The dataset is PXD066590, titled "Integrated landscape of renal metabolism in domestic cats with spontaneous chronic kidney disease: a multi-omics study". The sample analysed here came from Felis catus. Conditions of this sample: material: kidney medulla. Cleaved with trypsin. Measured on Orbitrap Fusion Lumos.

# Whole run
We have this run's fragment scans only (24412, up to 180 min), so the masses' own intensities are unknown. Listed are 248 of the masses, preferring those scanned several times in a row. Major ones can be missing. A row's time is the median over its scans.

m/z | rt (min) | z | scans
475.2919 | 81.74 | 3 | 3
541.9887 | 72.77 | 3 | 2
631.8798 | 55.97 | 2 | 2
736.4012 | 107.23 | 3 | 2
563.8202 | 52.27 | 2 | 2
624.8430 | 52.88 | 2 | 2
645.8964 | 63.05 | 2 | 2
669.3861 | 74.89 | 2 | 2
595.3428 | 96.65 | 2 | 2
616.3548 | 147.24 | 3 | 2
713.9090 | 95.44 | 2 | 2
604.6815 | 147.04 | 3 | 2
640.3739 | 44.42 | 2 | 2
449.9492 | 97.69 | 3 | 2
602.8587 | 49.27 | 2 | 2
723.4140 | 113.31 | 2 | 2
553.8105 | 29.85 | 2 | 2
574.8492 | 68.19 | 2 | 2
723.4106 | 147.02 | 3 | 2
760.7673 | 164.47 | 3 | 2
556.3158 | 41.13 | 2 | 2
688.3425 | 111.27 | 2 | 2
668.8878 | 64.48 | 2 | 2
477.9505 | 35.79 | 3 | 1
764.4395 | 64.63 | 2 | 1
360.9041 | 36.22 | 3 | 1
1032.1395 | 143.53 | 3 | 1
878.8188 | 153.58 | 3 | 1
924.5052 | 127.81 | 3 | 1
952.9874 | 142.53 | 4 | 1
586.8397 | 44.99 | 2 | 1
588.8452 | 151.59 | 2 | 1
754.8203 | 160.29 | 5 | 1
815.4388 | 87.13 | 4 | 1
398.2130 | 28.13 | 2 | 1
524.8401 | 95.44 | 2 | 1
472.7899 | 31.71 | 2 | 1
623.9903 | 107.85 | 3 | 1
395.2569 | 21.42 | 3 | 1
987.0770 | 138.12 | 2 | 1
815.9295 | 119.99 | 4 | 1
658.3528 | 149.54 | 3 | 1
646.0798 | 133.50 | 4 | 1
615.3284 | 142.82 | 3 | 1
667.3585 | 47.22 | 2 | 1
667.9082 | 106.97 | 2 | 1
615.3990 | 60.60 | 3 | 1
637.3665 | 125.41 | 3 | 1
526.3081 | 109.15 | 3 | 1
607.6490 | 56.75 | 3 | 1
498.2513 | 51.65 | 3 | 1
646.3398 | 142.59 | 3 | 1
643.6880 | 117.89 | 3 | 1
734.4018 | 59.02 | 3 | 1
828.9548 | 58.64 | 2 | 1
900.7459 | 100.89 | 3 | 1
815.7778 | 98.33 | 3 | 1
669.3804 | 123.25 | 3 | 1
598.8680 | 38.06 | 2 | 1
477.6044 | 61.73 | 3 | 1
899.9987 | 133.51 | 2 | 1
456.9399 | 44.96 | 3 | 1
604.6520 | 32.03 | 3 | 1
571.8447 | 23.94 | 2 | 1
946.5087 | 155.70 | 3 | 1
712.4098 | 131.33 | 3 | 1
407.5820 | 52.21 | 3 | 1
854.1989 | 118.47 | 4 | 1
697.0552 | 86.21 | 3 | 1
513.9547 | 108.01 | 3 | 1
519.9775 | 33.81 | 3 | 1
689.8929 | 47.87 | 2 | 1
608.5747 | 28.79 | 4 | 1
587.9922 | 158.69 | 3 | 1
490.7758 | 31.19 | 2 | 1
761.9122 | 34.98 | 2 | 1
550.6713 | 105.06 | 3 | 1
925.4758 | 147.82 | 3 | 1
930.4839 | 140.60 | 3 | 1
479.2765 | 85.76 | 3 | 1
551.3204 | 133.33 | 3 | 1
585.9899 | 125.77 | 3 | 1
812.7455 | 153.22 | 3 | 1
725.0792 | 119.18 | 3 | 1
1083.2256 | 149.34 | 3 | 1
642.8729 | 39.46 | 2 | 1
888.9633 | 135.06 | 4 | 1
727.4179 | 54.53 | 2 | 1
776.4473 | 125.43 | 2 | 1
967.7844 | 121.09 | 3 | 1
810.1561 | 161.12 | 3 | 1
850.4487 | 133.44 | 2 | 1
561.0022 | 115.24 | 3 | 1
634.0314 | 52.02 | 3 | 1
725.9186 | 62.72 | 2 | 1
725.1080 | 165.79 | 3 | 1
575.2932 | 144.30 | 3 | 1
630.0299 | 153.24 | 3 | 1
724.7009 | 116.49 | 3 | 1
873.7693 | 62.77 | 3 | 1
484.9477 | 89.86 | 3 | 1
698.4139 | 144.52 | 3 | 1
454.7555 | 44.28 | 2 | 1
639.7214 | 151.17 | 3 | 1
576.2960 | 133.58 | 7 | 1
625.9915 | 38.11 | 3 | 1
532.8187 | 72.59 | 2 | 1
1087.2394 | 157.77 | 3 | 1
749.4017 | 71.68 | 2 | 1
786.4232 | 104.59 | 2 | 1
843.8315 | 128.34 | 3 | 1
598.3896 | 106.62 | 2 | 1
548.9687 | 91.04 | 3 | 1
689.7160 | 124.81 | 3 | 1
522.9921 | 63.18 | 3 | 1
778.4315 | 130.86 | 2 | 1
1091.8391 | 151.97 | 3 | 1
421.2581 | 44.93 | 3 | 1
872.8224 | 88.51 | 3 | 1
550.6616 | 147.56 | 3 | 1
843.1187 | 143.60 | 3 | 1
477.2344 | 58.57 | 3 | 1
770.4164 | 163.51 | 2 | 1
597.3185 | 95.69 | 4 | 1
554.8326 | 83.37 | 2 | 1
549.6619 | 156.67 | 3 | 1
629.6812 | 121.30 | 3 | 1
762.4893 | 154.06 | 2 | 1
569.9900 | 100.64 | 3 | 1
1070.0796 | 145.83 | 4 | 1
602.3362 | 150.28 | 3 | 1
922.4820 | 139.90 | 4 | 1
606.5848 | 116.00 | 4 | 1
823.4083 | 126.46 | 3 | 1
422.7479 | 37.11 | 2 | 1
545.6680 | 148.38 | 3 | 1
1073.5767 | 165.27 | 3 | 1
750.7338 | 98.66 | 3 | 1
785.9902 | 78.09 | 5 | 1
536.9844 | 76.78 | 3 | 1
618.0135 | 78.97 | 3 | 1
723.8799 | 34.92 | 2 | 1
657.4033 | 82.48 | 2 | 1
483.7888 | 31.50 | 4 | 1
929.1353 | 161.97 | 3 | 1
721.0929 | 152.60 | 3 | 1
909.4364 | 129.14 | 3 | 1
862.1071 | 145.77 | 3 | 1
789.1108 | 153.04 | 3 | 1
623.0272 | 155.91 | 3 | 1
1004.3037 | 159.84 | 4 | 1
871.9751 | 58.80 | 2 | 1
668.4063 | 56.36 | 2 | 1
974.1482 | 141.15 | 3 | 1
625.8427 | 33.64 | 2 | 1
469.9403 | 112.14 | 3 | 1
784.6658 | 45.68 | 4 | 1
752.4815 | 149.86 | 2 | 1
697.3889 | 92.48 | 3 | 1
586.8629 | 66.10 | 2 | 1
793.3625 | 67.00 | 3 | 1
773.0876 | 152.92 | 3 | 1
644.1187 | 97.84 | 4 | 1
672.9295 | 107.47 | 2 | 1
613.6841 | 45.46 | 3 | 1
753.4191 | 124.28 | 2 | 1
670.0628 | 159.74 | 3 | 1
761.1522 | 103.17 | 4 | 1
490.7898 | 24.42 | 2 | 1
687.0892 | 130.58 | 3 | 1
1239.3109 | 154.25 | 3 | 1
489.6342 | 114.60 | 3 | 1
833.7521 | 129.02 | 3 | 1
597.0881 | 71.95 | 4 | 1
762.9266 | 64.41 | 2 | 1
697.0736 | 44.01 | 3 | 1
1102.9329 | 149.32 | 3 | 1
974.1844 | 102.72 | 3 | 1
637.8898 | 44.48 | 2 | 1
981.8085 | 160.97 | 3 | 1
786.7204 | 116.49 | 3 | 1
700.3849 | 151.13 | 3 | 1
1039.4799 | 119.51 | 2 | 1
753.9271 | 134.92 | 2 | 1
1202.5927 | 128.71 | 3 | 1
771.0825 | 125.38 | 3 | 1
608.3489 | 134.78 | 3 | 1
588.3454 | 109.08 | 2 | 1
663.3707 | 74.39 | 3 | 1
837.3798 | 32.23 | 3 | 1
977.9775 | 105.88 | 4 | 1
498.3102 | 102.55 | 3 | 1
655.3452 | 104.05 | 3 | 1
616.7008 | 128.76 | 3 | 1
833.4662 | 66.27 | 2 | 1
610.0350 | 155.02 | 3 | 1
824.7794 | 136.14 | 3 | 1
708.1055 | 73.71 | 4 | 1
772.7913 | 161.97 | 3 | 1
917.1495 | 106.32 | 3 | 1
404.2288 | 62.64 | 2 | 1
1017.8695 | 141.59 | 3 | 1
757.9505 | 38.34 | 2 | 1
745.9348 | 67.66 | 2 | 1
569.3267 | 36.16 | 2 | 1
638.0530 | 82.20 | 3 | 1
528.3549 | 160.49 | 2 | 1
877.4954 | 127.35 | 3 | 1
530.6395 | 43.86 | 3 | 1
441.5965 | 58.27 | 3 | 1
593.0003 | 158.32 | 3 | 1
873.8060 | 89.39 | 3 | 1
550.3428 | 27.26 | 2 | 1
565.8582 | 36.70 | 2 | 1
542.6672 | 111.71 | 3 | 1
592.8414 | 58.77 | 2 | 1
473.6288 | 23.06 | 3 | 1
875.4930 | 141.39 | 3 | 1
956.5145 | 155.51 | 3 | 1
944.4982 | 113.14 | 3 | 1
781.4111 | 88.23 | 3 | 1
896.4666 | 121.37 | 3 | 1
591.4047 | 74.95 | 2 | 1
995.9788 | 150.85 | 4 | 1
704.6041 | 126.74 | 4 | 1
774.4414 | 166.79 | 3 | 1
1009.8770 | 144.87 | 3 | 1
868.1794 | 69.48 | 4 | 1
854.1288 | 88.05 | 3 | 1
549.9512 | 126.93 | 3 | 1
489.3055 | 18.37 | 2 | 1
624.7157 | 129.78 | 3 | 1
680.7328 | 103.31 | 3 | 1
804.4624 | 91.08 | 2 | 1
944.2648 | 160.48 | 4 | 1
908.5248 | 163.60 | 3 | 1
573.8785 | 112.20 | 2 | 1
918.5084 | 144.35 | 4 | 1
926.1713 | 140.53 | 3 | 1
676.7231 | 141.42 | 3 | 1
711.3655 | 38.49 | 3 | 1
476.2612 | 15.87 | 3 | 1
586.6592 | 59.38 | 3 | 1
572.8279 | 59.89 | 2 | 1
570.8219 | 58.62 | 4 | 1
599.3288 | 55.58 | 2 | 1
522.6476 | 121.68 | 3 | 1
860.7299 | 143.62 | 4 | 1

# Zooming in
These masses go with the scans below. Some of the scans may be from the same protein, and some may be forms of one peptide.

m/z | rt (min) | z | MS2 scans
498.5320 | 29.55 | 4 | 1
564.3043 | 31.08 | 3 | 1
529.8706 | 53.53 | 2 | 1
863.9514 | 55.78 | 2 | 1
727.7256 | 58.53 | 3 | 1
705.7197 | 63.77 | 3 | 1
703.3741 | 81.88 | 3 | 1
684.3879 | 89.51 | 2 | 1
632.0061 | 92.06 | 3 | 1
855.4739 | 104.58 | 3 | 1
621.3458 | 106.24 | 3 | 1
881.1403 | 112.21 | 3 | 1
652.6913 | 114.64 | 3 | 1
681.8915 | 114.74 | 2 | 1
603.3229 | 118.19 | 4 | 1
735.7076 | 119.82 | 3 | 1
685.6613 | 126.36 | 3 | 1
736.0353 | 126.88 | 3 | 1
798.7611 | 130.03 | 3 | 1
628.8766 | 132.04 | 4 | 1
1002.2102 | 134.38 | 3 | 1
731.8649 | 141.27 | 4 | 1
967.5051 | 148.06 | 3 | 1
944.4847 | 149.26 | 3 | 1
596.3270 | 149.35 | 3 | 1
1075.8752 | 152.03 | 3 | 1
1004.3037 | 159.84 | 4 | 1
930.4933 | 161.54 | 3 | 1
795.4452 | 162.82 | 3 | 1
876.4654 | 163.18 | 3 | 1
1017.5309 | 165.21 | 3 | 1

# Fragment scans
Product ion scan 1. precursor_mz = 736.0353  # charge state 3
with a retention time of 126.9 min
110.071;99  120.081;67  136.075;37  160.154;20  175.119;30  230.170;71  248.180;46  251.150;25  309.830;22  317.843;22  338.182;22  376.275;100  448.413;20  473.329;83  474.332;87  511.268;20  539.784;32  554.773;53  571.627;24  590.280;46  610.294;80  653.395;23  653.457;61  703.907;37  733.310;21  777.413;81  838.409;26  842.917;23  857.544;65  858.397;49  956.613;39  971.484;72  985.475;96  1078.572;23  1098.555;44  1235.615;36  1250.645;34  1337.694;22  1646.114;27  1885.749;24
Possible sequences:
1. (tmt)-DMNPGNLHLFIN(deam)AYNSR | very strong, 98%
From: N-myc downstream-regulated gene 1 protein (NDRG1, A0ABI7WCY6)
Peak assignments:
m/z 110.071: H immonium
m/z 120.081: F immonium
m/z 136.075: Y immonium
m/z 175.119: y1
m/z 230.170: tag ion
m/z 251.150: internal LH
m/z 554.773: b8²⁺
m/z 590.280: b3
m/z 610.294: y5
m/z 838.409: y7
m/z 858.397: b6
m/z 971.484: b7
m/z 985.475: y8
m/z 1098.555: y9
m/z 1235.615: y10

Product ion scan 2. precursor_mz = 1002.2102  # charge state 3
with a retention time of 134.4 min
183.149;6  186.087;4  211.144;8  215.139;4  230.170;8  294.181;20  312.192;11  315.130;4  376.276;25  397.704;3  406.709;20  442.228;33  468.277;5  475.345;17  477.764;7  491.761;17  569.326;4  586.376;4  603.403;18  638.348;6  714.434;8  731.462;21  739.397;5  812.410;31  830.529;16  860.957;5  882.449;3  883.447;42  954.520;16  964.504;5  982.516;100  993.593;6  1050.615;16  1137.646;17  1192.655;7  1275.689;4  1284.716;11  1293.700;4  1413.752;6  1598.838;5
Possible sequences:
1. (tmt)-THTQDAVPLTLGQEFSGYVQQVK(tmt) | very strong, 99%
From: Fumarate hydratase, mitochondrial (FH, A0ABI7WHS5)
Peak assignments:
m/z 183.149: internal PL-CO
m/z 186.087: internal GQ
m/z 211.144: internal PL
m/z 215.139: internal LT
m/z 230.170: tag ion
m/z 294.181: internal PLT-H2O
m/z 312.192: internal PLT
m/z 315.130: internal QDA
m/z 376.276: y1
m/z 397.704: b5-H2O²⁺
m/z 406.709: b5²⁺
m/z 442.228: b6²⁺
m/z 468.277: b2
m/z 475.345: y2
m/z 491.761: b7²⁺
m/z 569.326: b3
m/z 586.376: y3-NH3
m/z 603.403: y3
m/z 638.348: b10-H2O²⁺
m/z 714.434: y4-NH3
m/z 731.462: y4
m/z 812.410: b5
m/z 830.529: y5
m/z 860.957: b14²⁺
m/z 883.447: b6
m/z 954.520: y15-H2O²⁺
m/z 964.504: b7-H2O
m/z 982.516: b7
m/z 993.593: y6
m/z 1050.615: y7
m/z 1137.646: y8
m/z 1192.655: b9
m/z 1275.689: b10-H2O
m/z 1284.716: y9
m/z 1293.700: b10
m/z 1413.752: y10
m/z 1598.838: y12

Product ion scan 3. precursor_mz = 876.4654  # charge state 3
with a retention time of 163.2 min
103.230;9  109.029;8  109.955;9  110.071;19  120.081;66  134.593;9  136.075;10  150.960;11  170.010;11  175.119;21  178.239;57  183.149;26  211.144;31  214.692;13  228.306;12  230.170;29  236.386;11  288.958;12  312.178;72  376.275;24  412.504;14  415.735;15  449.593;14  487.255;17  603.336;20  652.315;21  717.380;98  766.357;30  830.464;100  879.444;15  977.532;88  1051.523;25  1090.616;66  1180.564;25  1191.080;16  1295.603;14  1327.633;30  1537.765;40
Possible sequences:
1. (tmt)-MLENIFLPLFEATINPQDHR | very strong, 99%
From: AMP deaminase (AMPD3, A0ABI7YFY0)
Peak assignments:
m/z 110.071: H immonium
m/z 120.081: F immonium
m/z 175.119: y1
m/z 183.149: internal LP-CO
m/z 211.144: internal LP
m/z 230.170: tag ion
m/z 312.178: y2
m/z 487.255: internal PLFE
m/z 603.336: b3
m/z 652.315: y5
m/z 717.380: b4
m/z 766.357: y6
m/z 830.464: b5
m/z 879.444: y7
m/z 977.532: b6
m/z 1051.523: y9
m/z 1090.616: b7
m/z 1180.564: y10
m/z 1327.633: y11
m/z 1537.765: y13

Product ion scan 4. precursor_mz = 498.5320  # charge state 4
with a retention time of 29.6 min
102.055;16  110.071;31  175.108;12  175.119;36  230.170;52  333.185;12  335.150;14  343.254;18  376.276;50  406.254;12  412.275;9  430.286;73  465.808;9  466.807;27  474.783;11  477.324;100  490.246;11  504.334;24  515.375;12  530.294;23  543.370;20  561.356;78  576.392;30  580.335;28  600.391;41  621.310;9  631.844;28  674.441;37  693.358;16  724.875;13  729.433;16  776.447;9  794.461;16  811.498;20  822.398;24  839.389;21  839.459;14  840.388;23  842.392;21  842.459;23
Possible sequences:
1. (tmt)-LSIGEGQ(deam)QHHLGGAK(tmt) | weak, 50%
2. (tmt)-LSIGEGQQ(deam)HHLGGAK(tmt) | weak, 45%
From: Fibrinogen C-terminal domain-containing protein (FGG, A0ABI7Z2I8)
Peak assignments for the first candidate:
m/z 102.055: E immonium
m/z 110.071: H immonium
m/z 230.170: tag ion
m/z 343.254: b1
m/z 376.276: y1
m/z 406.254: y6²⁺
m/z 412.275: b2-H2O
m/z 430.286: b2
m/z 474.783: y7²⁺
m/z 504.334: y3
m/z 515.375: a3
m/z 530.294: y8-NH3²⁺
m/z 543.370: b3
m/z 561.356: y4
m/z 600.391: b4
m/z 631.844: y10²⁺
m/z 674.441: y5
m/z 724.875: y12²⁺
m/z 729.433: b5
m/z 811.498: y6

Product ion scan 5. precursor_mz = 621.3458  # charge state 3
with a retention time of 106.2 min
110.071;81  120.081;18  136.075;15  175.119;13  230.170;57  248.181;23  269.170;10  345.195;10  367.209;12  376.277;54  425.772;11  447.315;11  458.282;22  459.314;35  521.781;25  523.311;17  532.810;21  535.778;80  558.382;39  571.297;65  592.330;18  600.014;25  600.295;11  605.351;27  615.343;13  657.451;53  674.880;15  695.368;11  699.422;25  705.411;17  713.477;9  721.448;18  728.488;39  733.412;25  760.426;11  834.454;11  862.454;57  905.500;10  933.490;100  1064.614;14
Possible sequences:
1. (tmt)-DLFQEAHAVVM(ox)K(tmt) | very strong, 99%
From: glutathione transferase (A0ABI7ZEY2)
Peak assignments:
m/z 110.071: H immonium
m/z 120.081: F immonium
m/z 230.170: tag ion
m/z 345.195: b1
m/z 376.277: y1
m/z 458.282: b2
m/z 459.314: y2-CH4SO
m/z 523.311: y2
m/z 535.778: b7²⁺
m/z 558.382: y3-CH4SO
m/z 571.297: b8²⁺
m/z 600.014: precursor-CH4SO³⁺
m/z 605.351: b3
m/z 615.343: precursor-H2O³⁺
m/z 657.451: y4-CH4SO
m/z 705.411: a4
m/z 721.448: y4
m/z 728.488: y5-CH4SO
m/z 733.412: b4
m/z 834.454: a5
m/z 862.454: b5
m/z 905.500: a6
m/z 933.490: b6

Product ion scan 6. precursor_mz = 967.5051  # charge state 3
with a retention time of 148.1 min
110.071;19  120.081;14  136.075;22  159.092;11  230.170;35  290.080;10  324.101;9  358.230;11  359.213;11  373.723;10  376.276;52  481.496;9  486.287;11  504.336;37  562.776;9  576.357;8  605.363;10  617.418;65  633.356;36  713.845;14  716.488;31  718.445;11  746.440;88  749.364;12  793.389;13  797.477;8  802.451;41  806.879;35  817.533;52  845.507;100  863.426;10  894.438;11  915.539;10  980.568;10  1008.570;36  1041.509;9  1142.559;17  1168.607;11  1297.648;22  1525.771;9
Possible sequences:
1. (tmt)-QQFLVYC(cam)EIDGSGNGWTVLQK(tmt) | very strong, 99%
From: Fibrinogen C-terminal domain-containing protein (FGG, A0ABI7Z2I8)
Peak assignments:
m/z 120.081: F immonium
m/z 136.075: Y immonium
m/z 159.092: W immonium
m/z 230.170: tag ion
m/z 290.080: internal C(cam)E
m/z 324.101: internal YC(cam)
m/z 358.230: b1
m/z 376.276: y1
m/z 486.287: b2
m/z 504.336: y2
m/z 605.363: a3
m/z 617.418: y3
m/z 633.356: b3
m/z 716.488: y4
m/z 718.445: a4
m/z 746.440: b4
m/z 817.533: y5
m/z 845.507: b5
m/z 1008.570: b6
m/z 1168.607: b7
m/z 1297.648: b8
m/z 1525.771: b10
Another precursor seems to contribute: (tmt)-EFSAETFTFHADLC(cam)TLPEAEK(tmt), 3+, precursor 967.82. Ions: y3 576.357, b5 793.389, y5 802.451, b6 894.438, y6 915.539, b7 1041.509, b8 1142.559

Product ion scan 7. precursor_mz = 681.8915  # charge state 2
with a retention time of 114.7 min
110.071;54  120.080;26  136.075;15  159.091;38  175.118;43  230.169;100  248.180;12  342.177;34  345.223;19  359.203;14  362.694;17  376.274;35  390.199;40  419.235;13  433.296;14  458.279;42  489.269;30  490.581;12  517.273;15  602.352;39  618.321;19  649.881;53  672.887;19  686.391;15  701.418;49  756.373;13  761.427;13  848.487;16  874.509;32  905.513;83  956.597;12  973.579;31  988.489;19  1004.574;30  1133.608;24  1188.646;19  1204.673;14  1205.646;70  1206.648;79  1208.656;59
Possible sequences:
1. (tmt)-C(cam)VLVFGVPSR | very strong, 99%
From: Delta-aminolevulinic acid dehydratase (ALAD, A0ABI7XYL0)
Peak assignments:
m/z 120.080: F immonium
m/z 175.118: y1
m/z 230.169: tag ion
m/z 342.177: y3-NH3
m/z 359.203: y3
m/z 390.199: b1
m/z 489.269: b2
m/z 602.352: b3
m/z 672.887: precursor-H2O²⁺
m/z 701.418: b4
m/z 761.427: y7
m/z 848.487: b5
m/z 874.509: y8
m/z 905.513: b6
m/z 973.579: y9
m/z 1004.574: b7

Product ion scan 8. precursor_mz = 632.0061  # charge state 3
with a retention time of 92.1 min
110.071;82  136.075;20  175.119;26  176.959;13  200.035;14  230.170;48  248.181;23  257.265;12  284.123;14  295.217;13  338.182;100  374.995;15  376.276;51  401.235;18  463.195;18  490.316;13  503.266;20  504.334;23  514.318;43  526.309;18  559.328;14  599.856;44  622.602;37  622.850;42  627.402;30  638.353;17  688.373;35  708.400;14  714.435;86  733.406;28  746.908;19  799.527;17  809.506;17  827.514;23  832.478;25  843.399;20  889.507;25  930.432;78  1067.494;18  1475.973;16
Possible sequences:
1. (tmt)-GNLISIHSYNLDYR | very strong, 99%
From: C-type lectin domain-containing protein (PRG3, A0ABI7Y8M1)
Peak assignments:
m/z 110.071: H immonium
m/z 136.075: Y immonium
m/z 175.119: y1
m/z 230.170: tag ion
m/z 338.182: y2
m/z 401.235: b2
m/z 514.318: b3
m/z 526.309: b8²⁺
m/z 627.402: b4
m/z 714.435: b5
m/z 799.527: a6
m/z 809.506: b6-H2O
m/z 827.514: b6
m/z 843.399: y6
m/z 930.432: y7
m/z 1067.494: y8

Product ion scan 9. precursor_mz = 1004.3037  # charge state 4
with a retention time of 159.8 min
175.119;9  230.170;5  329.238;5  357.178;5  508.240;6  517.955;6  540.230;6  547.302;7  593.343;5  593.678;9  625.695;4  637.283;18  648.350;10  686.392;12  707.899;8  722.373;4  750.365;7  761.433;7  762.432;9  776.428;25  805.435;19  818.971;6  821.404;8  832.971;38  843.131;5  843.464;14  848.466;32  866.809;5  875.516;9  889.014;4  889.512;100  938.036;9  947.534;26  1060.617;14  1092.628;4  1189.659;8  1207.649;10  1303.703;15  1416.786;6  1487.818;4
Possible sequences:
1. (tmt)-VLEN(deam)TFRPQVHLLPPPSEELALNELVSLTC(cam)LVR | strong, 95%
From: IgA constant region (A0A291NGR8)
Peak assignments:
m/z 175.119: y1
m/z 230.170: tag ion
m/z 329.238: b1
m/z 357.178: internal LNE
m/z 508.240: internal PPPSE
m/z 517.955: b11³⁺
m/z 540.230: internal PPSEE
m/z 547.302: y4
m/z 593.343: b13³⁺
m/z 593.678: b13³⁺ isotope
m/z 625.695: b14³⁺
m/z 637.283: internal PPPSEE
m/z 648.350: y5
m/z 686.392: b4
m/z 707.899: b10²⁺
m/z 761.433: y6
m/z 776.428: b11²⁺
m/z 805.435: b19³⁺
m/z 832.971: b12²⁺
m/z 843.131: b20³⁺
m/z 843.464: b20³⁺ isotope
m/z 848.466: y7
m/z 866.809: b21³⁺
m/z 889.512: b13²⁺
m/z 938.036: b14²⁺
m/z 947.534: y8
m/z 1060.617: y9
m/z 1189.659: y10
m/z 1207.649: b19²⁺
m/z 1303.703: y11
m/z 1416.786: y12
m/z 1487.818: y13

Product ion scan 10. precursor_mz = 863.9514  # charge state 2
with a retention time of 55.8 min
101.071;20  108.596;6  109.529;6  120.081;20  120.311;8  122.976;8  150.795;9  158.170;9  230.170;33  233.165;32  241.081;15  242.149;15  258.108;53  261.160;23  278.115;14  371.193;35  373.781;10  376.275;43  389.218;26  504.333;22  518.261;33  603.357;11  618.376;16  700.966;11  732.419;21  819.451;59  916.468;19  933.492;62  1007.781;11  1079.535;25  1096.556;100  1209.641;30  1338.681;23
Possible sequences:
1. FLQEIYNSNNQK(tmt) | very strong, 99%
From: Fibrinogen C-terminal domain-containing protein (FGG, A0ABI7Z2I8)
Peak assignments:
m/z 101.071: Q immonium
m/z 120.081: F immonium
m/z 230.170: tag ion
m/z 233.165: a2
m/z 242.149: internal LQ
m/z 258.108: internal QE
m/z 261.160: b2
m/z 278.115: internal YN
m/z 371.193: internal LQE
m/z 376.275: y1
m/z 389.218: b3
m/z 504.333: y2
m/z 518.261: b4
m/z 618.376: y3
m/z 732.419: y4
m/z 819.451: y5
m/z 916.468: y6-NH3
m/z 933.492: y6
m/z 1079.535: y7-NH3
m/z 1096.556: y7
m/z 1209.641: y8
m/z 1338.681: y9

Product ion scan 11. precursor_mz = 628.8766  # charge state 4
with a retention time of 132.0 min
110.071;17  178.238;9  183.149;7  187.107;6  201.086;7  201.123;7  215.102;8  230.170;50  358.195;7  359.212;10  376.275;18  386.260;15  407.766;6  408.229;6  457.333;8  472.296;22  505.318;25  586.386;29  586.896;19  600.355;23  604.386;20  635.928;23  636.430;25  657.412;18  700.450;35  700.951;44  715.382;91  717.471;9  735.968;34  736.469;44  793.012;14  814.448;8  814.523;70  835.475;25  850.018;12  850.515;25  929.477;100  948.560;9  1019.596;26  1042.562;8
Possible sequences:
1. (tmt)-ELQDVDLAEVK(tmt)PLVEK(tmt) | very strong, 99%
From: N-myc downstream-regulated gene 1 protein (NDRG1, A0ABI7WCY6)
Peak assignments:
m/z 187.107: internal DV-CO
m/z 201.086: internal AE
m/z 215.102: internal DV
m/z 230.170: tag ion
m/z 359.212: b1
m/z 376.275: y1
m/z 407.766: y5²⁺
m/z 457.333: internal VK(tmt)
m/z 472.296: b2
m/z 505.318: y2
m/z 600.355: b3
m/z 604.386: y3
m/z 635.928: y7²⁺
m/z 636.430: y7²⁺ isotope
m/z 657.412: internal AEVK(tmt)
m/z 700.450: y8²⁺
m/z 700.951: y8²⁺ isotope
m/z 715.382: b4
m/z 717.471: y4
m/z 735.968: y9²⁺
m/z 736.469: y9²⁺ isotope
m/z 814.448: b5
m/z 814.523: y5
m/z 850.018: y11²⁺
m/z 929.477: b6
m/z 948.560: y13-NH3²⁺
m/z 1042.562: b7

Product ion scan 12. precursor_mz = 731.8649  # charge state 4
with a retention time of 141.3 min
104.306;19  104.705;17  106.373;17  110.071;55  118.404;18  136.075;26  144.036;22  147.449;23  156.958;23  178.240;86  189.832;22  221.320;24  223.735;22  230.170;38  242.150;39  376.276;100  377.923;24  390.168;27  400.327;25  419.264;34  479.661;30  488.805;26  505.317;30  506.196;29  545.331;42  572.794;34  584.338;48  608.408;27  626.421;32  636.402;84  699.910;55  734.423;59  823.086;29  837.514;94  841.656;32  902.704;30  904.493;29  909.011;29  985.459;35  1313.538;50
Possible sequences: no peptide assigned

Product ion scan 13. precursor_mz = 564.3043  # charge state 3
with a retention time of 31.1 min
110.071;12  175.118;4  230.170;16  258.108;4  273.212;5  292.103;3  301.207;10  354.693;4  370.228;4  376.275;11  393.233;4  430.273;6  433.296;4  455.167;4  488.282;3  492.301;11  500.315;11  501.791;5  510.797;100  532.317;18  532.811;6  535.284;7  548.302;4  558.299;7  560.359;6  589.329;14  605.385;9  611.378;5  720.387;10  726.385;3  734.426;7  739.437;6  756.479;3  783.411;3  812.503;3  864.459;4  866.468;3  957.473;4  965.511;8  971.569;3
Possible sequences:
1. (tmt)-YVIESSGHTELAR | very strong, 99%
From: Synaptopodin (SYNPO, A0ABI7YHV3)
Peak assignments:
m/z 110.071: H immonium
m/z 175.118: y1
m/z 230.170: tag ion
m/z 354.693: y6-H2O²⁺
m/z 393.233: b1
m/z 488.282: y4
m/z 492.301: b2
m/z 558.299: precursor-H2O³⁺
m/z 589.329: y5
m/z 605.385: b3
m/z 726.385: y6
m/z 734.426: b4
m/z 783.411: y7
m/z 957.473: y9
m/z 965.511: b7

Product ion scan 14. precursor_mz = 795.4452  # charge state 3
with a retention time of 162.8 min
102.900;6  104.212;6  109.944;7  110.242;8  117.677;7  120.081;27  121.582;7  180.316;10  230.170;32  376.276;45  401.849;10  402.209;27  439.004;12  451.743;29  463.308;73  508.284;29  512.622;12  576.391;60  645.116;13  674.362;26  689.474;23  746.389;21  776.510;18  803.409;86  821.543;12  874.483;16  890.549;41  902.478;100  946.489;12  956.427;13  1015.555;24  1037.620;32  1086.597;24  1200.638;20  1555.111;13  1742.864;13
Possible sequences:
1. (tmt)-AGATSEGVLANFFNSLLSK(tmt) | very strong, 99%
From: Dynein light intermediate chain (DYNC1LI1, A0ABI7WZB2)
Peak assignments:
m/z 120.081: F immonium
m/z 230.170: tag ion
m/z 376.276: y1
m/z 463.308: y2
m/z 576.391: y3
m/z 689.474: y4
m/z 746.389: b6
m/z 776.510: y5
m/z 803.409: b7
m/z 874.483: a8
m/z 890.549: y6
m/z 902.478: b8
m/z 1015.555: b9
m/z 1037.620: y7
m/z 1086.597: b10
m/z 1200.638: b11

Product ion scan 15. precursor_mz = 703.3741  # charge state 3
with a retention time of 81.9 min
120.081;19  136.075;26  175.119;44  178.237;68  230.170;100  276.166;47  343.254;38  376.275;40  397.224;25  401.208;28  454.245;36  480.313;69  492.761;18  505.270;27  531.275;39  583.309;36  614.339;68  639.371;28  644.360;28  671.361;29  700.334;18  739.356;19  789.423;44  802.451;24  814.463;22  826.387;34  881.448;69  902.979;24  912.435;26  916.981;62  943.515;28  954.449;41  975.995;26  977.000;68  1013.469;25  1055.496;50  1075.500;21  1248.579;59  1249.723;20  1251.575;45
Possible sequences:
1. (tmt)-WDLLGEQRPPPQGETR | strong, 90%
From: IF rod domain-containing protein (NES, A0ABI7WPZ5)
Peak assignments:
m/z 175.119: y1
m/z 230.170: tag ion
m/z 276.166: y2
m/z 531.275: b2
m/z 583.309: y10²⁺
m/z 614.339: b8²⁺
m/z 644.360: b3
m/z 789.423: y14²⁺
m/z 814.463: b5
m/z 881.448: y8
m/z 916.981: b14²⁺
m/z 943.515: b6
Another precursor seems to contribute: (tmt)-LHPTDNFTQSSC(cam)FGLR, 3+, precursor 703.68. Ions: b2 480.313, y6 739.356, y7 826.387, y8 954.449, y9 1055.496

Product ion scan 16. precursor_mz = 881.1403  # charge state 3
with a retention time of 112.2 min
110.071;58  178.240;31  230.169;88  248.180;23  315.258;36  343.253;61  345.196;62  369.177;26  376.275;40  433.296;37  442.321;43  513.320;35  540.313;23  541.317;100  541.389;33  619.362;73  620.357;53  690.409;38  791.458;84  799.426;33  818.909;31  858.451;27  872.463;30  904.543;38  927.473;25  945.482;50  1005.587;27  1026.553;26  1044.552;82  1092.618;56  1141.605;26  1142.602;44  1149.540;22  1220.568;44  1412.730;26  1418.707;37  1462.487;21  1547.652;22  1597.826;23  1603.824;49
Possible sequences:
1. (tmt)-DPVPGYSVPAAEHSTITAWGK(tmt) | very strong, 99%
From: Nicotinamide phosphoribosyltransferase (NAMPT, A0ABI7XB65)
Peak assignments:
m/z 110.071: H immonium
m/z 230.169: tag ion
m/z 345.196: b1
m/z 369.177: internal PAAE
m/z 376.275: y1
m/z 433.296: y2
m/z 513.320: a3
m/z 541.317: b3
m/z 620.357: b4-H2O
m/z 690.409: y4
m/z 791.458: y5
m/z 799.426: y13²⁺
m/z 818.909: b14²⁺
m/z 858.451: b6
m/z 904.543: y6
m/z 927.473: b7-H2O
m/z 945.482: b7
m/z 1005.587: y7
m/z 1044.552: b8
m/z 1092.618: y8
m/z 1141.605: b9
m/z 1412.730: b12

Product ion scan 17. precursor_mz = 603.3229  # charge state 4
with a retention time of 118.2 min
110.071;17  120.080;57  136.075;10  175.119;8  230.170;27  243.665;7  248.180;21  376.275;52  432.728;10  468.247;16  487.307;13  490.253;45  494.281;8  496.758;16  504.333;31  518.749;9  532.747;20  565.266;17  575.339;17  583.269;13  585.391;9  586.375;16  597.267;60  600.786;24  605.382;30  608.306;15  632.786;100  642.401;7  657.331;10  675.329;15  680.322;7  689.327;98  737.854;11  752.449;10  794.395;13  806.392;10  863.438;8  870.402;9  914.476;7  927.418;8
Possible sequences:
1. (tmt)-FSC(cam)M(ox)VGHEALPLAFTQK(tmt) | very strong, 99%
From: IgA constant region (A0A291NGR8)
Peak assignments:
m/z 110.071: H immonium
m/z 120.080: F immonium
m/z 230.170: tag ion
m/z 376.275: y1
m/z 487.307: y2-NH3
m/z 504.333: y2
m/z 532.747: b7²⁺
m/z 597.267: b8²⁺
m/z 605.382: y3
m/z 632.786: b9²⁺
m/z 680.322: b10-H2O²⁺
m/z 689.327: b10²⁺
m/z 737.854: b11²⁺
m/z 752.449: y4
m/z 794.395: b12²⁺
m/z 870.402: b5
m/z 927.418: b6

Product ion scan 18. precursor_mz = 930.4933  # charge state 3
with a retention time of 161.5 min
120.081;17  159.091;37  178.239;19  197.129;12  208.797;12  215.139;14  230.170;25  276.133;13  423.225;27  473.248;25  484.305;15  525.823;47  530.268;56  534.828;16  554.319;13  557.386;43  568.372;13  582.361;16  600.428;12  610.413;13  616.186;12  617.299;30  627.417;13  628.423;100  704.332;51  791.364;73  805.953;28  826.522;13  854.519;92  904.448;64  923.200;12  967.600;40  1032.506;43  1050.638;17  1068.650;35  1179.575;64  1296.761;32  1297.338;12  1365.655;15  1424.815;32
Possible sequences:
1. (tmt)-LLTAPELTLDQWFQLSSSGPNSR | very strong, 99%
From: Extended synaptotagmin 1 (ESYT1, A0ABI7ZPZ3)
Peak assignments:
m/z 120.081: F immonium
m/z 159.091: W immonium
m/z 197.129: internal LT-H2O
m/z 215.139: internal LT
m/z 230.170: tag ion
m/z 276.133: internal FQ
m/z 473.248: y4
m/z 530.268: y5
m/z 554.319: internal PELTL
m/z 557.386: b3
m/z 600.428: a4
m/z 610.413: b4-H2O
m/z 617.299: y6
m/z 628.423: b4
m/z 704.332: y7
m/z 791.364: y8
m/z 826.522: a6
m/z 854.519: b6
m/z 904.448: y9
m/z 967.600: b7
m/z 1032.506: y10
m/z 1050.638: b8-H2O
m/z 1068.650: b8
m/z 1179.575: y11
m/z 1296.761: b10
m/z 1365.655: y12
m/z 1424.815: b11

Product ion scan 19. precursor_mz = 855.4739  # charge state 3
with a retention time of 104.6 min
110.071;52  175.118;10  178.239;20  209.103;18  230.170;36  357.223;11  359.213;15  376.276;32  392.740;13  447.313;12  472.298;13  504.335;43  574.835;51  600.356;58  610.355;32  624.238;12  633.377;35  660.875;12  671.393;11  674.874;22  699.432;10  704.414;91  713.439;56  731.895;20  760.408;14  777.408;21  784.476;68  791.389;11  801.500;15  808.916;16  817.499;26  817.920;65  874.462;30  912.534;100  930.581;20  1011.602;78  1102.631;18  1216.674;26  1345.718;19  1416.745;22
Possible sequences:
1. (tmt)-EIGAIAQVHAENGDLIAEGAK(tmt) | very strong, 99%
From: Dihydropyrimidinase (DPYS, I4DDA6)
Peak assignments:
m/z 110.071: H immonium
m/z 209.103: internal HA
m/z 230.170: tag ion
m/z 359.213: b1
m/z 376.276: y1
m/z 447.313: y2
m/z 472.298: b2
m/z 504.335: y3
m/z 574.835: b9²⁺
m/z 600.356: b4
m/z 610.355: b10²⁺
m/z 633.377: y4
m/z 674.874: b11²⁺
m/z 704.414: y5
m/z 713.439: b5
m/z 731.895: b12²⁺
m/z 760.408: b13²⁺
m/z 777.408: y13²⁺
m/z 784.476: b6
m/z 808.916: b14-H2O²⁺
m/z 817.499: y6
m/z 817.920: b14²⁺
m/z 874.462: b15²⁺
m/z 912.534: b7
m/z 930.581: y7
m/z 1011.602: b8
m/z 1102.631: y9
m/z 1216.674: y10
m/z 1345.718: y11
m/z 1416.745: y12

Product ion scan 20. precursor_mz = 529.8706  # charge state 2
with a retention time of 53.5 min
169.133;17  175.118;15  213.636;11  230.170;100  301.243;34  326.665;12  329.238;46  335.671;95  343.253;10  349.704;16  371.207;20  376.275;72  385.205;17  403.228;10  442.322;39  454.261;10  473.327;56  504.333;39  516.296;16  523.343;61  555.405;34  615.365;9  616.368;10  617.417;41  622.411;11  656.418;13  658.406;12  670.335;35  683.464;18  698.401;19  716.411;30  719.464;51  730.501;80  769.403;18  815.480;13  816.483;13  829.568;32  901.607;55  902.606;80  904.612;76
Possible sequences: no reliable match

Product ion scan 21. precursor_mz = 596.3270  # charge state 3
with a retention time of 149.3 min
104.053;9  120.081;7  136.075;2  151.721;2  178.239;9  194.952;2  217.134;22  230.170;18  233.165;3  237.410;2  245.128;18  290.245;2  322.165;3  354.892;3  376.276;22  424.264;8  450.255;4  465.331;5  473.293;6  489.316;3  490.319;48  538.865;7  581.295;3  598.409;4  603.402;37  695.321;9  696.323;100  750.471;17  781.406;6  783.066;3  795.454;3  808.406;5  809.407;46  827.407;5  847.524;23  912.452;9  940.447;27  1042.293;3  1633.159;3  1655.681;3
Possible sequences:
1. (tmt)-GYMDLMPFINK(tmt) | very strong, 99%
From: PITH domain-containing protein (TXNL1, A0ABI7YDP3)
Peak assignments:
m/z 104.053: M immonium
m/z 120.081: F immonium
m/z 136.075: Y immonium
m/z 217.134: internal PF-CO
m/z 230.170: tag ion
m/z 245.128: internal PF
m/z 376.276: y1
m/z 424.264: y5²⁺
m/z 450.255: b2
m/z 473.293: y2-NH3
m/z 490.319: y2
m/z 581.295: b3
m/z 603.402: y3
m/z 696.323: b4
m/z 750.471: y4
m/z 809.407: b5
m/z 847.524: y5
m/z 912.452: a6
m/z 940.447: b6

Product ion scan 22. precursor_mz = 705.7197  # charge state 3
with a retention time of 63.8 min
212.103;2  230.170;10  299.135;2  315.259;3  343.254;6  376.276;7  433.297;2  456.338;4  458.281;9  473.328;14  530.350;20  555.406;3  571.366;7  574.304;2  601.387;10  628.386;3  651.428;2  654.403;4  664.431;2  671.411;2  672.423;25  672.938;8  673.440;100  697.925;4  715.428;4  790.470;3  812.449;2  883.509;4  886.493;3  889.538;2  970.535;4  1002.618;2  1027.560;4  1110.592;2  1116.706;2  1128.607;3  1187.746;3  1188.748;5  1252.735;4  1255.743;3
Possible sequences:
1. (tmt)-LDITPNSGTTGNNAGPK(tmt) | very strong, 99%
From: N-myc downstream-regulated gene 1 protein (NDRG1, A0ABI7WCY6)
Peak assignments:
m/z 212.103: internal PN
m/z 230.170: tag ion
m/z 299.135: internal PNS
m/z 315.259: a1
m/z 343.254: b1
m/z 376.276: y1
m/z 458.281: b2
m/z 473.328: y2
m/z 530.350: y3
m/z 571.366: b3
m/z 601.387: y4
m/z 654.403: b4-H2O
m/z 715.428: y5
m/z 812.449: y6-NH3
m/z 883.509: b6
m/z 886.493: y7
m/z 970.535: b7
m/z 1027.560: b8
m/z 1110.592: b9-H2O
m/z 1128.607: b9

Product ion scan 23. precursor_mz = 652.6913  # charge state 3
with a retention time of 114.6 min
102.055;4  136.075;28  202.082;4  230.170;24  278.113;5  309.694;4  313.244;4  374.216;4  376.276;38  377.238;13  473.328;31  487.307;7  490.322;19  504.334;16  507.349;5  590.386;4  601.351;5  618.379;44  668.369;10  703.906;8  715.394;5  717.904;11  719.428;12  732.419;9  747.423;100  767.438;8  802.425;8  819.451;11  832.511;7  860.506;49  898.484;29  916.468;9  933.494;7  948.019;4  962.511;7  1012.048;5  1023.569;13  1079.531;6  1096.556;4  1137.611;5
Against scan 10, this peptide measures about 229.16 Da heavier. Shared peaks include scan 10's y1, y2, y4, y5, y6 and y7. Shifted by that mass: that scan's b2 to 490.322, b3 to 618.379, b4 to 747.423.
Possible sequences:
1. (tmt)-FLQEIYNSNNQK(tmt) | very strong, 99%
From: Fibrinogen C-terminal domain-containing protein (FGG, A0ABI7Z2I8)
Peak assignments:
m/z 102.055: E immonium
m/z 136.075: Y immonium
m/z 202.082: internal NS
m/z 230.170: tag ion
m/z 278.113: internal YN
m/z 309.694: y3²⁺
m/z 376.276: y1
m/z 377.238: b1
m/z 487.307: y2-NH3
m/z 490.322: b2
m/z 504.334: y2
m/z 590.386: a3
m/z 601.351: b3-NH3
m/z 618.379: b3
m/z 715.394: y4-NH3
m/z 719.428: a4
m/z 732.419: y4
m/z 747.423: b4
m/z 802.425: y5-NH3
m/z 819.451: y5
m/z 832.511: a5
m/z 860.506: b5
m/z 916.468: y6-NH3
m/z 933.494: y6
m/z 1023.569: b6
m/z 1079.531: y7-NH3
m/z 1096.556: y7
m/z 1137.611: b7

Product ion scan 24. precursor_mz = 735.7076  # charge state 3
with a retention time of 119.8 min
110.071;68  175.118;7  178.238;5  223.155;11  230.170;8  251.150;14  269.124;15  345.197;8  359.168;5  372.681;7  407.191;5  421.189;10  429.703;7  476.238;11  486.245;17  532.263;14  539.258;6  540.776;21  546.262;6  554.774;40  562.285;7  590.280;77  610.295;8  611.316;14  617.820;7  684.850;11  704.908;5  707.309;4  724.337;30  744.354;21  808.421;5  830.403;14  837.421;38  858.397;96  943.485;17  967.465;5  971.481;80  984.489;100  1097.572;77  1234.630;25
Compared with scan 1, the neutral mass is about 0.98 Da lighter. Shared peaks include that scan's b3, b6, b7, b8²⁺, y1 and y5. Shifted by that mass: scan 1's y7 to 837.421, y8 to 984.489, y9 to 1097.572, y10 to 1234.630.
Possible sequences:
1. (tmt)-DMNPGNLHLFINAYNSR | very strong, 99%
From: N-myc downstream-regulated gene 1 protein (NDRG1, A0ABI7WCY6)
Peak assignments:
m/z 110.071: H immonium
m/z 175.118: y1
m/z 223.155: internal LH-CO
m/z 230.170: tag ion
m/z 251.150: internal LH
m/z 269.124: internal NPG
m/z 345.197: b1
m/z 359.168: y3-NH3
m/z 476.238: b2
m/z 539.258: y4
m/z 540.776: y9-NH3²⁺
m/z 546.262: b8-NH3²⁺
m/z 554.774: b8²⁺
m/z 562.285: a3
m/z 590.280: b3
m/z 610.295: y5
m/z 611.316: b9²⁺
m/z 617.820: y10²⁺
m/z 684.850: b10²⁺
m/z 707.309: y6-NH3
m/z 724.337: y6
m/z 744.354: b5
m/z 808.421: y14²⁺
m/z 830.403: a6
m/z 837.421: y7
m/z 858.397: b6
m/z 943.485: a7
m/z 967.465: y8-NH3
m/z 971.481: b7
m/z 984.489: y8
m/z 1097.572: y9
m/z 1234.630: y10

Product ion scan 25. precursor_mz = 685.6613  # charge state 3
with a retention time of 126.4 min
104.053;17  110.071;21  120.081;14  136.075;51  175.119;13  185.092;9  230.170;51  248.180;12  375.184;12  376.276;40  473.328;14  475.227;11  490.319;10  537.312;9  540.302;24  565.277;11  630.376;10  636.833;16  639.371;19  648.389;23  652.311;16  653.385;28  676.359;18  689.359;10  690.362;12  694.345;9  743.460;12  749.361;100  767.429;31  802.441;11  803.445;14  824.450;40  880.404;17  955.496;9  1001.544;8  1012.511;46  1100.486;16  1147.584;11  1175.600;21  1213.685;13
Possible sequences:
1. (tmt)-YFVQGMGYMPSASMTR | very strong, 99%
From: N-myc downstream-regulated gene 1 protein (NDRG1, A0ABI7WCY6)
Peak assignments:
m/z 104.053: M immonium
m/z 120.081: F immonium
m/z 136.075: Y immonium
m/z 175.119: y1
m/z 185.092: internal PS
m/z 230.170: tag ion
m/z 375.184: y7²⁺
m/z 540.302: b2
m/z 565.277: y5
m/z 639.371: b3
m/z 652.311: y6
m/z 749.361: y7
m/z 767.429: b4
m/z 824.450: b5
m/z 880.404: y8
m/z 955.496: b6
m/z 1012.511: b7
m/z 1100.486: y10

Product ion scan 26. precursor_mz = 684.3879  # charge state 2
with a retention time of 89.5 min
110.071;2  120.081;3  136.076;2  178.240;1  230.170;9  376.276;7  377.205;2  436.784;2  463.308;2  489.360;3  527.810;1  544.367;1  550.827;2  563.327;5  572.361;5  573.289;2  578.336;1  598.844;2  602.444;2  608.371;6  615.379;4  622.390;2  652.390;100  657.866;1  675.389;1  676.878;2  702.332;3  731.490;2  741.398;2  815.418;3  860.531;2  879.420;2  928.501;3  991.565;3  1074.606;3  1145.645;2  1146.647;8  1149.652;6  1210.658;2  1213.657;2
Possible sequences:
1. (tmt)-M(ox)MEEILK(tmt) | strong, 90%
From: Fibrinogen C-terminal domain-containing protein (FGG, A0ABI7Z2I8)
Peak assignments:
m/z 230.170: tag ion
m/z 376.276: y1
m/z 377.205: b1
m/z 489.360: y2
m/z 573.289: b3-CH4SO
m/z 602.444: y3
m/z 652.390: precursor-CH4SO²⁺
m/z 675.389: precursor-H2O²⁺
m/z 702.332: b4-CH4SO
m/z 731.490: y4
m/z 815.418: b5-CH4SO
m/z 860.531: y5
m/z 879.420: b5
m/z 928.501: b6-CH4SO
m/z 991.565: y6

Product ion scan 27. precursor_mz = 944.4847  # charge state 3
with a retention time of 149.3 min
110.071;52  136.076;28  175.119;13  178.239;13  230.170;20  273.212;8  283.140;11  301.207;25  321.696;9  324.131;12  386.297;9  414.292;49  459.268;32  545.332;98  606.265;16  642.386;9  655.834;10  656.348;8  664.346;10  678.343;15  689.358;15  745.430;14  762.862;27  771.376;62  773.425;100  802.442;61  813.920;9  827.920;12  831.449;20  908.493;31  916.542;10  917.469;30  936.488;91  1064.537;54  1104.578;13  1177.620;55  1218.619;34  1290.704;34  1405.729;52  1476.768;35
Possible sequences:
1. (tmt)-AIMPMYPANHADIIFDITEGNLR | very strong, 99%
From: Fibulin-1 (FBLN1, A0ABI7Y0U6)
Peak assignments:
m/z 110.071: H immonium
m/z 136.076: Y immonium
m/z 175.119: y1
m/z 230.170: tag ion
m/z 273.212: a1
m/z 283.140: internal PAN
m/z 301.207: b1
m/z 324.131: internal HAD
m/z 386.297: a2
m/z 414.292: b2
m/z 459.268: y4
m/z 545.332: b3
m/z 606.265: internal PANHAD
m/z 642.386: b4
m/z 678.343: b10²⁺
m/z 689.358: y6
m/z 745.430: a5
m/z 762.862: b12-NH3²⁺
m/z 771.376: b12²⁺
m/z 773.425: b5
m/z 802.442: y7
m/z 827.920: b13²⁺
m/z 908.493: a6
m/z 917.469: y8
m/z 936.488: b6
m/z 1064.537: y9
m/z 1104.578: b8
m/z 1177.620: y10
m/z 1218.619: b9
m/z 1290.704: y11
m/z 1405.729: y12
m/z 1476.768: y13

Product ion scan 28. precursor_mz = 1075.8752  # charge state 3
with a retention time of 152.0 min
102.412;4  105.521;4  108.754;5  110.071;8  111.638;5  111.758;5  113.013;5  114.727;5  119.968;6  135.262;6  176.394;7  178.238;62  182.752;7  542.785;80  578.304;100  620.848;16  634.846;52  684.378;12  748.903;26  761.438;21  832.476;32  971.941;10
Possible sequences:
1. (tmt)-FEALAAHDALVELSGAMNTTAC(cam)SLM(ox)K(tmt) | weak, 60%
2. (tmt)-FEALAAHDALVELSGAM(ox)NTTAC(cam)SLMK(tmt) | very weak, 25%
From: Fumarate hydratase, mitochondrial (FH, A0ABI7WHS5)
Peak assignments for the first candidate:
m/z 110.071: H immonium
m/z 542.785: b8²⁺
m/z 578.304: b9²⁺
m/z 634.846: b10²⁺
m/z 684.378: b11²⁺
m/z 748.903: b12²⁺
m/z 761.438: b5
m/z 832.476: b6

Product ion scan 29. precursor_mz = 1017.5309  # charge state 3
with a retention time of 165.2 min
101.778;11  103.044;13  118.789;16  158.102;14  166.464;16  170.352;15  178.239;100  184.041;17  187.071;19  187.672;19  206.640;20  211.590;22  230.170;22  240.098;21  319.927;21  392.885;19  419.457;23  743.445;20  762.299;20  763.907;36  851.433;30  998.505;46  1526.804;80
Possible sequences:
1. (tmt)-M(ox)MFPVFLGEQVPPETLASTLAELER | very weak, 30%
2. (tmt)-MM(ox)FPVFLGEQVPPETLASTLAELER | very weak, 25%
From: glutathione transferase (A0ABI7ZEY2), if the peptide is right
Peak assignments for the first candidate:
m/z 230.170: tag ion
m/z 763.907: y14²⁺
m/z 851.433: b5
m/z 998.505: b6
m/z 1526.804: y14

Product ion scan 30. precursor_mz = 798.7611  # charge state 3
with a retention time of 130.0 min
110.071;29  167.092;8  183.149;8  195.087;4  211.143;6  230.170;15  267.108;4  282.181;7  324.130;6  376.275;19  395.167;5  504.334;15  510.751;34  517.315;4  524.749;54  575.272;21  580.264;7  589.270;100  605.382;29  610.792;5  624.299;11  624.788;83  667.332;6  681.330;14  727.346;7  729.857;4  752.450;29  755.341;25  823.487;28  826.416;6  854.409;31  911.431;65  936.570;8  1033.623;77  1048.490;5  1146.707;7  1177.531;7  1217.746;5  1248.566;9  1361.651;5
Against scan 17, the neutral mass is about 16.00 Da lighter. The peaks in common include scan 17's y1, y2, y3 and y4. Shifted by that mass, divided by the ion's charge: that scan's b5 to 854.409, b6 to 911.431, b7²⁺ to 524.749, b8²⁺ to 589.270, b9²⁺ to 624.788.
Possible sequences:
1. (tmt)-FSC(cam)MVGHEALPLAFTQK(tmt) | very strong, 99%
From: IgA constant region (A0A291NGR8)
Peak assignments:
m/z 110.071: H immonium
m/z 167.092: internal GH-CO
m/z 183.149: internal LP-CO
m/z 195.087: internal GH
m/z 211.143: internal LP
m/z 230.170: tag ion
m/z 267.108: internal HE
m/z 282.181: internal ALP
m/z 324.130: internal GHE
m/z 376.275: y1
m/z 395.167: internal GHEA
m/z 504.334: y2
m/z 517.315: y7²⁺
m/z 524.749: b7²⁺
m/z 580.264: b8-H2O²⁺
m/z 589.270: b8²⁺
m/z 605.382: y3
m/z 624.299: b3
m/z 624.788: b9²⁺
m/z 681.330: b10²⁺
m/z 727.346: a4
m/z 729.857: b11²⁺
m/z 752.450: y4
m/z 755.341: b4
m/z 823.487: y5
m/z 826.416: a5
m/z 854.409: b5
m/z 911.431: b6
m/z 936.570: y6
m/z 1033.623: y7
m/z 1048.490: b7
m/z 1146.707: y8
m/z 1177.531: b8
m/z 1217.746: y9
m/z 1248.566: b9
m/z 1361.651: b10

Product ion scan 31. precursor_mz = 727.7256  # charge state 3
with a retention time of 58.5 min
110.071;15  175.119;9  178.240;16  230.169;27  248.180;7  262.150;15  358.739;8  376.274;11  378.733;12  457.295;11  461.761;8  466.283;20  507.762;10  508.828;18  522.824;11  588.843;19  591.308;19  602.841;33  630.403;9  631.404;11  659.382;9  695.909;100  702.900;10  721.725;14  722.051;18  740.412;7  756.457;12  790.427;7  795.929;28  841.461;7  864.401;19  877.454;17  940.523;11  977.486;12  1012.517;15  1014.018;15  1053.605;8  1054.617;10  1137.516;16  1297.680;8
Possible sequences:
1. (tmt)-K(tmt)ETNLC(cam)LSADISESR | very strong, 99%
From: Uridine 5'-monophosphate synthase (UMPS, A0ABI7ZLM1)
Peak assignments:
m/z 175.119: y1
m/z 230.169: tag ion
m/z 262.150: y2
m/z 358.739: b2²⁺
m/z 466.283: b4²⁺
m/z 522.824: b5²⁺
m/z 591.308: y5
m/z 602.841: b6²⁺
m/z 659.382: b7²⁺
m/z 702.900: b8²⁺
m/z 721.725: precursor-H2O³⁺
m/z 722.051: precursor-NH3³⁺
m/z 795.929: b10²⁺
m/z 864.401: y8
m/z 977.486: y9
m/z 1137.516: y10

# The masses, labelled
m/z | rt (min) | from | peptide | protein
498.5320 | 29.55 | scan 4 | (tmt)-LSIGEGQ(deam)QHHLGGAK(tmt) (site uncertain) | FGG
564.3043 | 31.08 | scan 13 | (tmt)-YVIESSGHTELAR | SYNPO
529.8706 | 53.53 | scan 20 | unassigned | -
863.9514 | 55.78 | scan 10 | FLQEIYNSNNQK(tmt) | FGG
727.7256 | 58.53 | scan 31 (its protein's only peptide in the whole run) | (tmt)-K(tmt)ETNLC(cam)LSADISESR | UMPS (rests on one peptide)
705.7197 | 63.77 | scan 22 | (tmt)-LDITPNSGTTGNNAGPK(tmt) | NDRG1
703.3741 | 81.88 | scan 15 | (tmt)-WDLLGEQRPPPQGETR | NES
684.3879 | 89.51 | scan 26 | (tmt)-M(ox)MEEILK(tmt) | FGG
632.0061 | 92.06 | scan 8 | (tmt)-GNLISIHSYNLDYR | PRG3
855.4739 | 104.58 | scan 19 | (tmt)-EIGAIAQVHAENGDLIAEGAK(tmt) | DPYS
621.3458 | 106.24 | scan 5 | (tmt)-DLFQEAHAVVM(ox)K(tmt) | glutathione transferase (A0ABI7ZEY2)
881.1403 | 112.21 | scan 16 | (tmt)-DPVPGYSVPAAEHSTITAWGK(tmt) | NAMPT
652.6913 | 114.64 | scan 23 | (tmt)-FLQEIYNSNNQK(tmt) | FGG
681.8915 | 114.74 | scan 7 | (tmt)-C(cam)VLVFGVPSR | ALAD
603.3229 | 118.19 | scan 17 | (tmt)-FSC(cam)M(ox)VGHEALPLAFTQK(tmt) | IgA constant region (A0A291NGR8)
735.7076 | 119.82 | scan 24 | (tmt)-DMNPGNLHLFINAYNSR | NDRG1
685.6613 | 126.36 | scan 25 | (tmt)-YFVQGMGYMPSASMTR | NDRG1
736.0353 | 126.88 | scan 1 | (tmt)-DMNPGNLHLFIN(deam)AYNSR | NDRG1
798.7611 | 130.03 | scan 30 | (tmt)-FSC(cam)MVGHEALPLAFTQK(tmt) | IgA constant region (A0A291NGR8)
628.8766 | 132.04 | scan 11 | (tmt)-ELQDVDLAEVK(tmt)PLVEK(tmt) | NDRG1
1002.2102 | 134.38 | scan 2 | (tmt)-THTQDAVPLTLGQEFSGYVQQVK(tmt) | Fumarate hydratase, mitochondrial (A0ABI7WHS5)
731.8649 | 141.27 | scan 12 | unassigned | -
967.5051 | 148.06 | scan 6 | (tmt)-QQFLVYC(cam)EIDGSGNGWTVLQK(tmt) | FGG
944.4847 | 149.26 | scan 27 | (tmt)-AIMPMYPANHADIIFDITEGNLR | FBLN1
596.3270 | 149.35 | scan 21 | (tmt)-GYMDLMPFINK(tmt) | TXNL1
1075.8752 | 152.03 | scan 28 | (tmt)-FEALAAHDALVELSGAMNTTAC(cam)SLM(ox)K(tmt) (site uncertain) | Fumarate hydratase, mitochondrial (A0ABI7WHS5)
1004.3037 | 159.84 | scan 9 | (tmt)-VLEN(deam)TFRPQVHLLPPPSEELALNELVSLTC(cam)LVR | IgA constant region (A0A291NGR8)
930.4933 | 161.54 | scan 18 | (tmt)-LLTAPELTLDQWFQLSSSGPNSR | ESYT1
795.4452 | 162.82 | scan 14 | (tmt)-AGATSEGVLANFFNSLLSK(tmt) | DYNC1LI1
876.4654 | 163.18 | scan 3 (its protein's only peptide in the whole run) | (tmt)-MLENIFLPLFEATINPQDHR | AMPD3 (rests on one peptide)
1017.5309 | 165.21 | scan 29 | (tmt)-M(ox)MFPVFLGEQVPPETLASTLAELER (only a guess) | glutathione transferase (A0ABI7ZEY2), if the peptide is right

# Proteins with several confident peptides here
- Scans 1, 11, 22, 24 and 25: 4 peptides of N-myc downstream-regulated gene 1 protein (NDRG1, A0ABI7WCY6). These scans cover residues 4-19, 267-283, 356-371 and 411-427 of its 433 residues.
- Scans 2 and 28: 2 peptides of Fumarate hydratase, mitochondrial (FH, A0ABI7WHS5). These scans cover residues 256-278 and 334-359 of its 532 residues.
- Scans 4, 6, 10, 23 and 26: 4 peptides of Fibrinogen C-terminal domain-containing protein (FGG, A0ABI7Z2I8). These scans cover residues 100-106, 120-131, 187-207 and 403-417 of its 422 residues.
- Scans 9, 17 and 30: 2 peptides of IgA constant region (A0A291NGR8). These scans cover residues 253-285 and 343-359 of its 385 residues.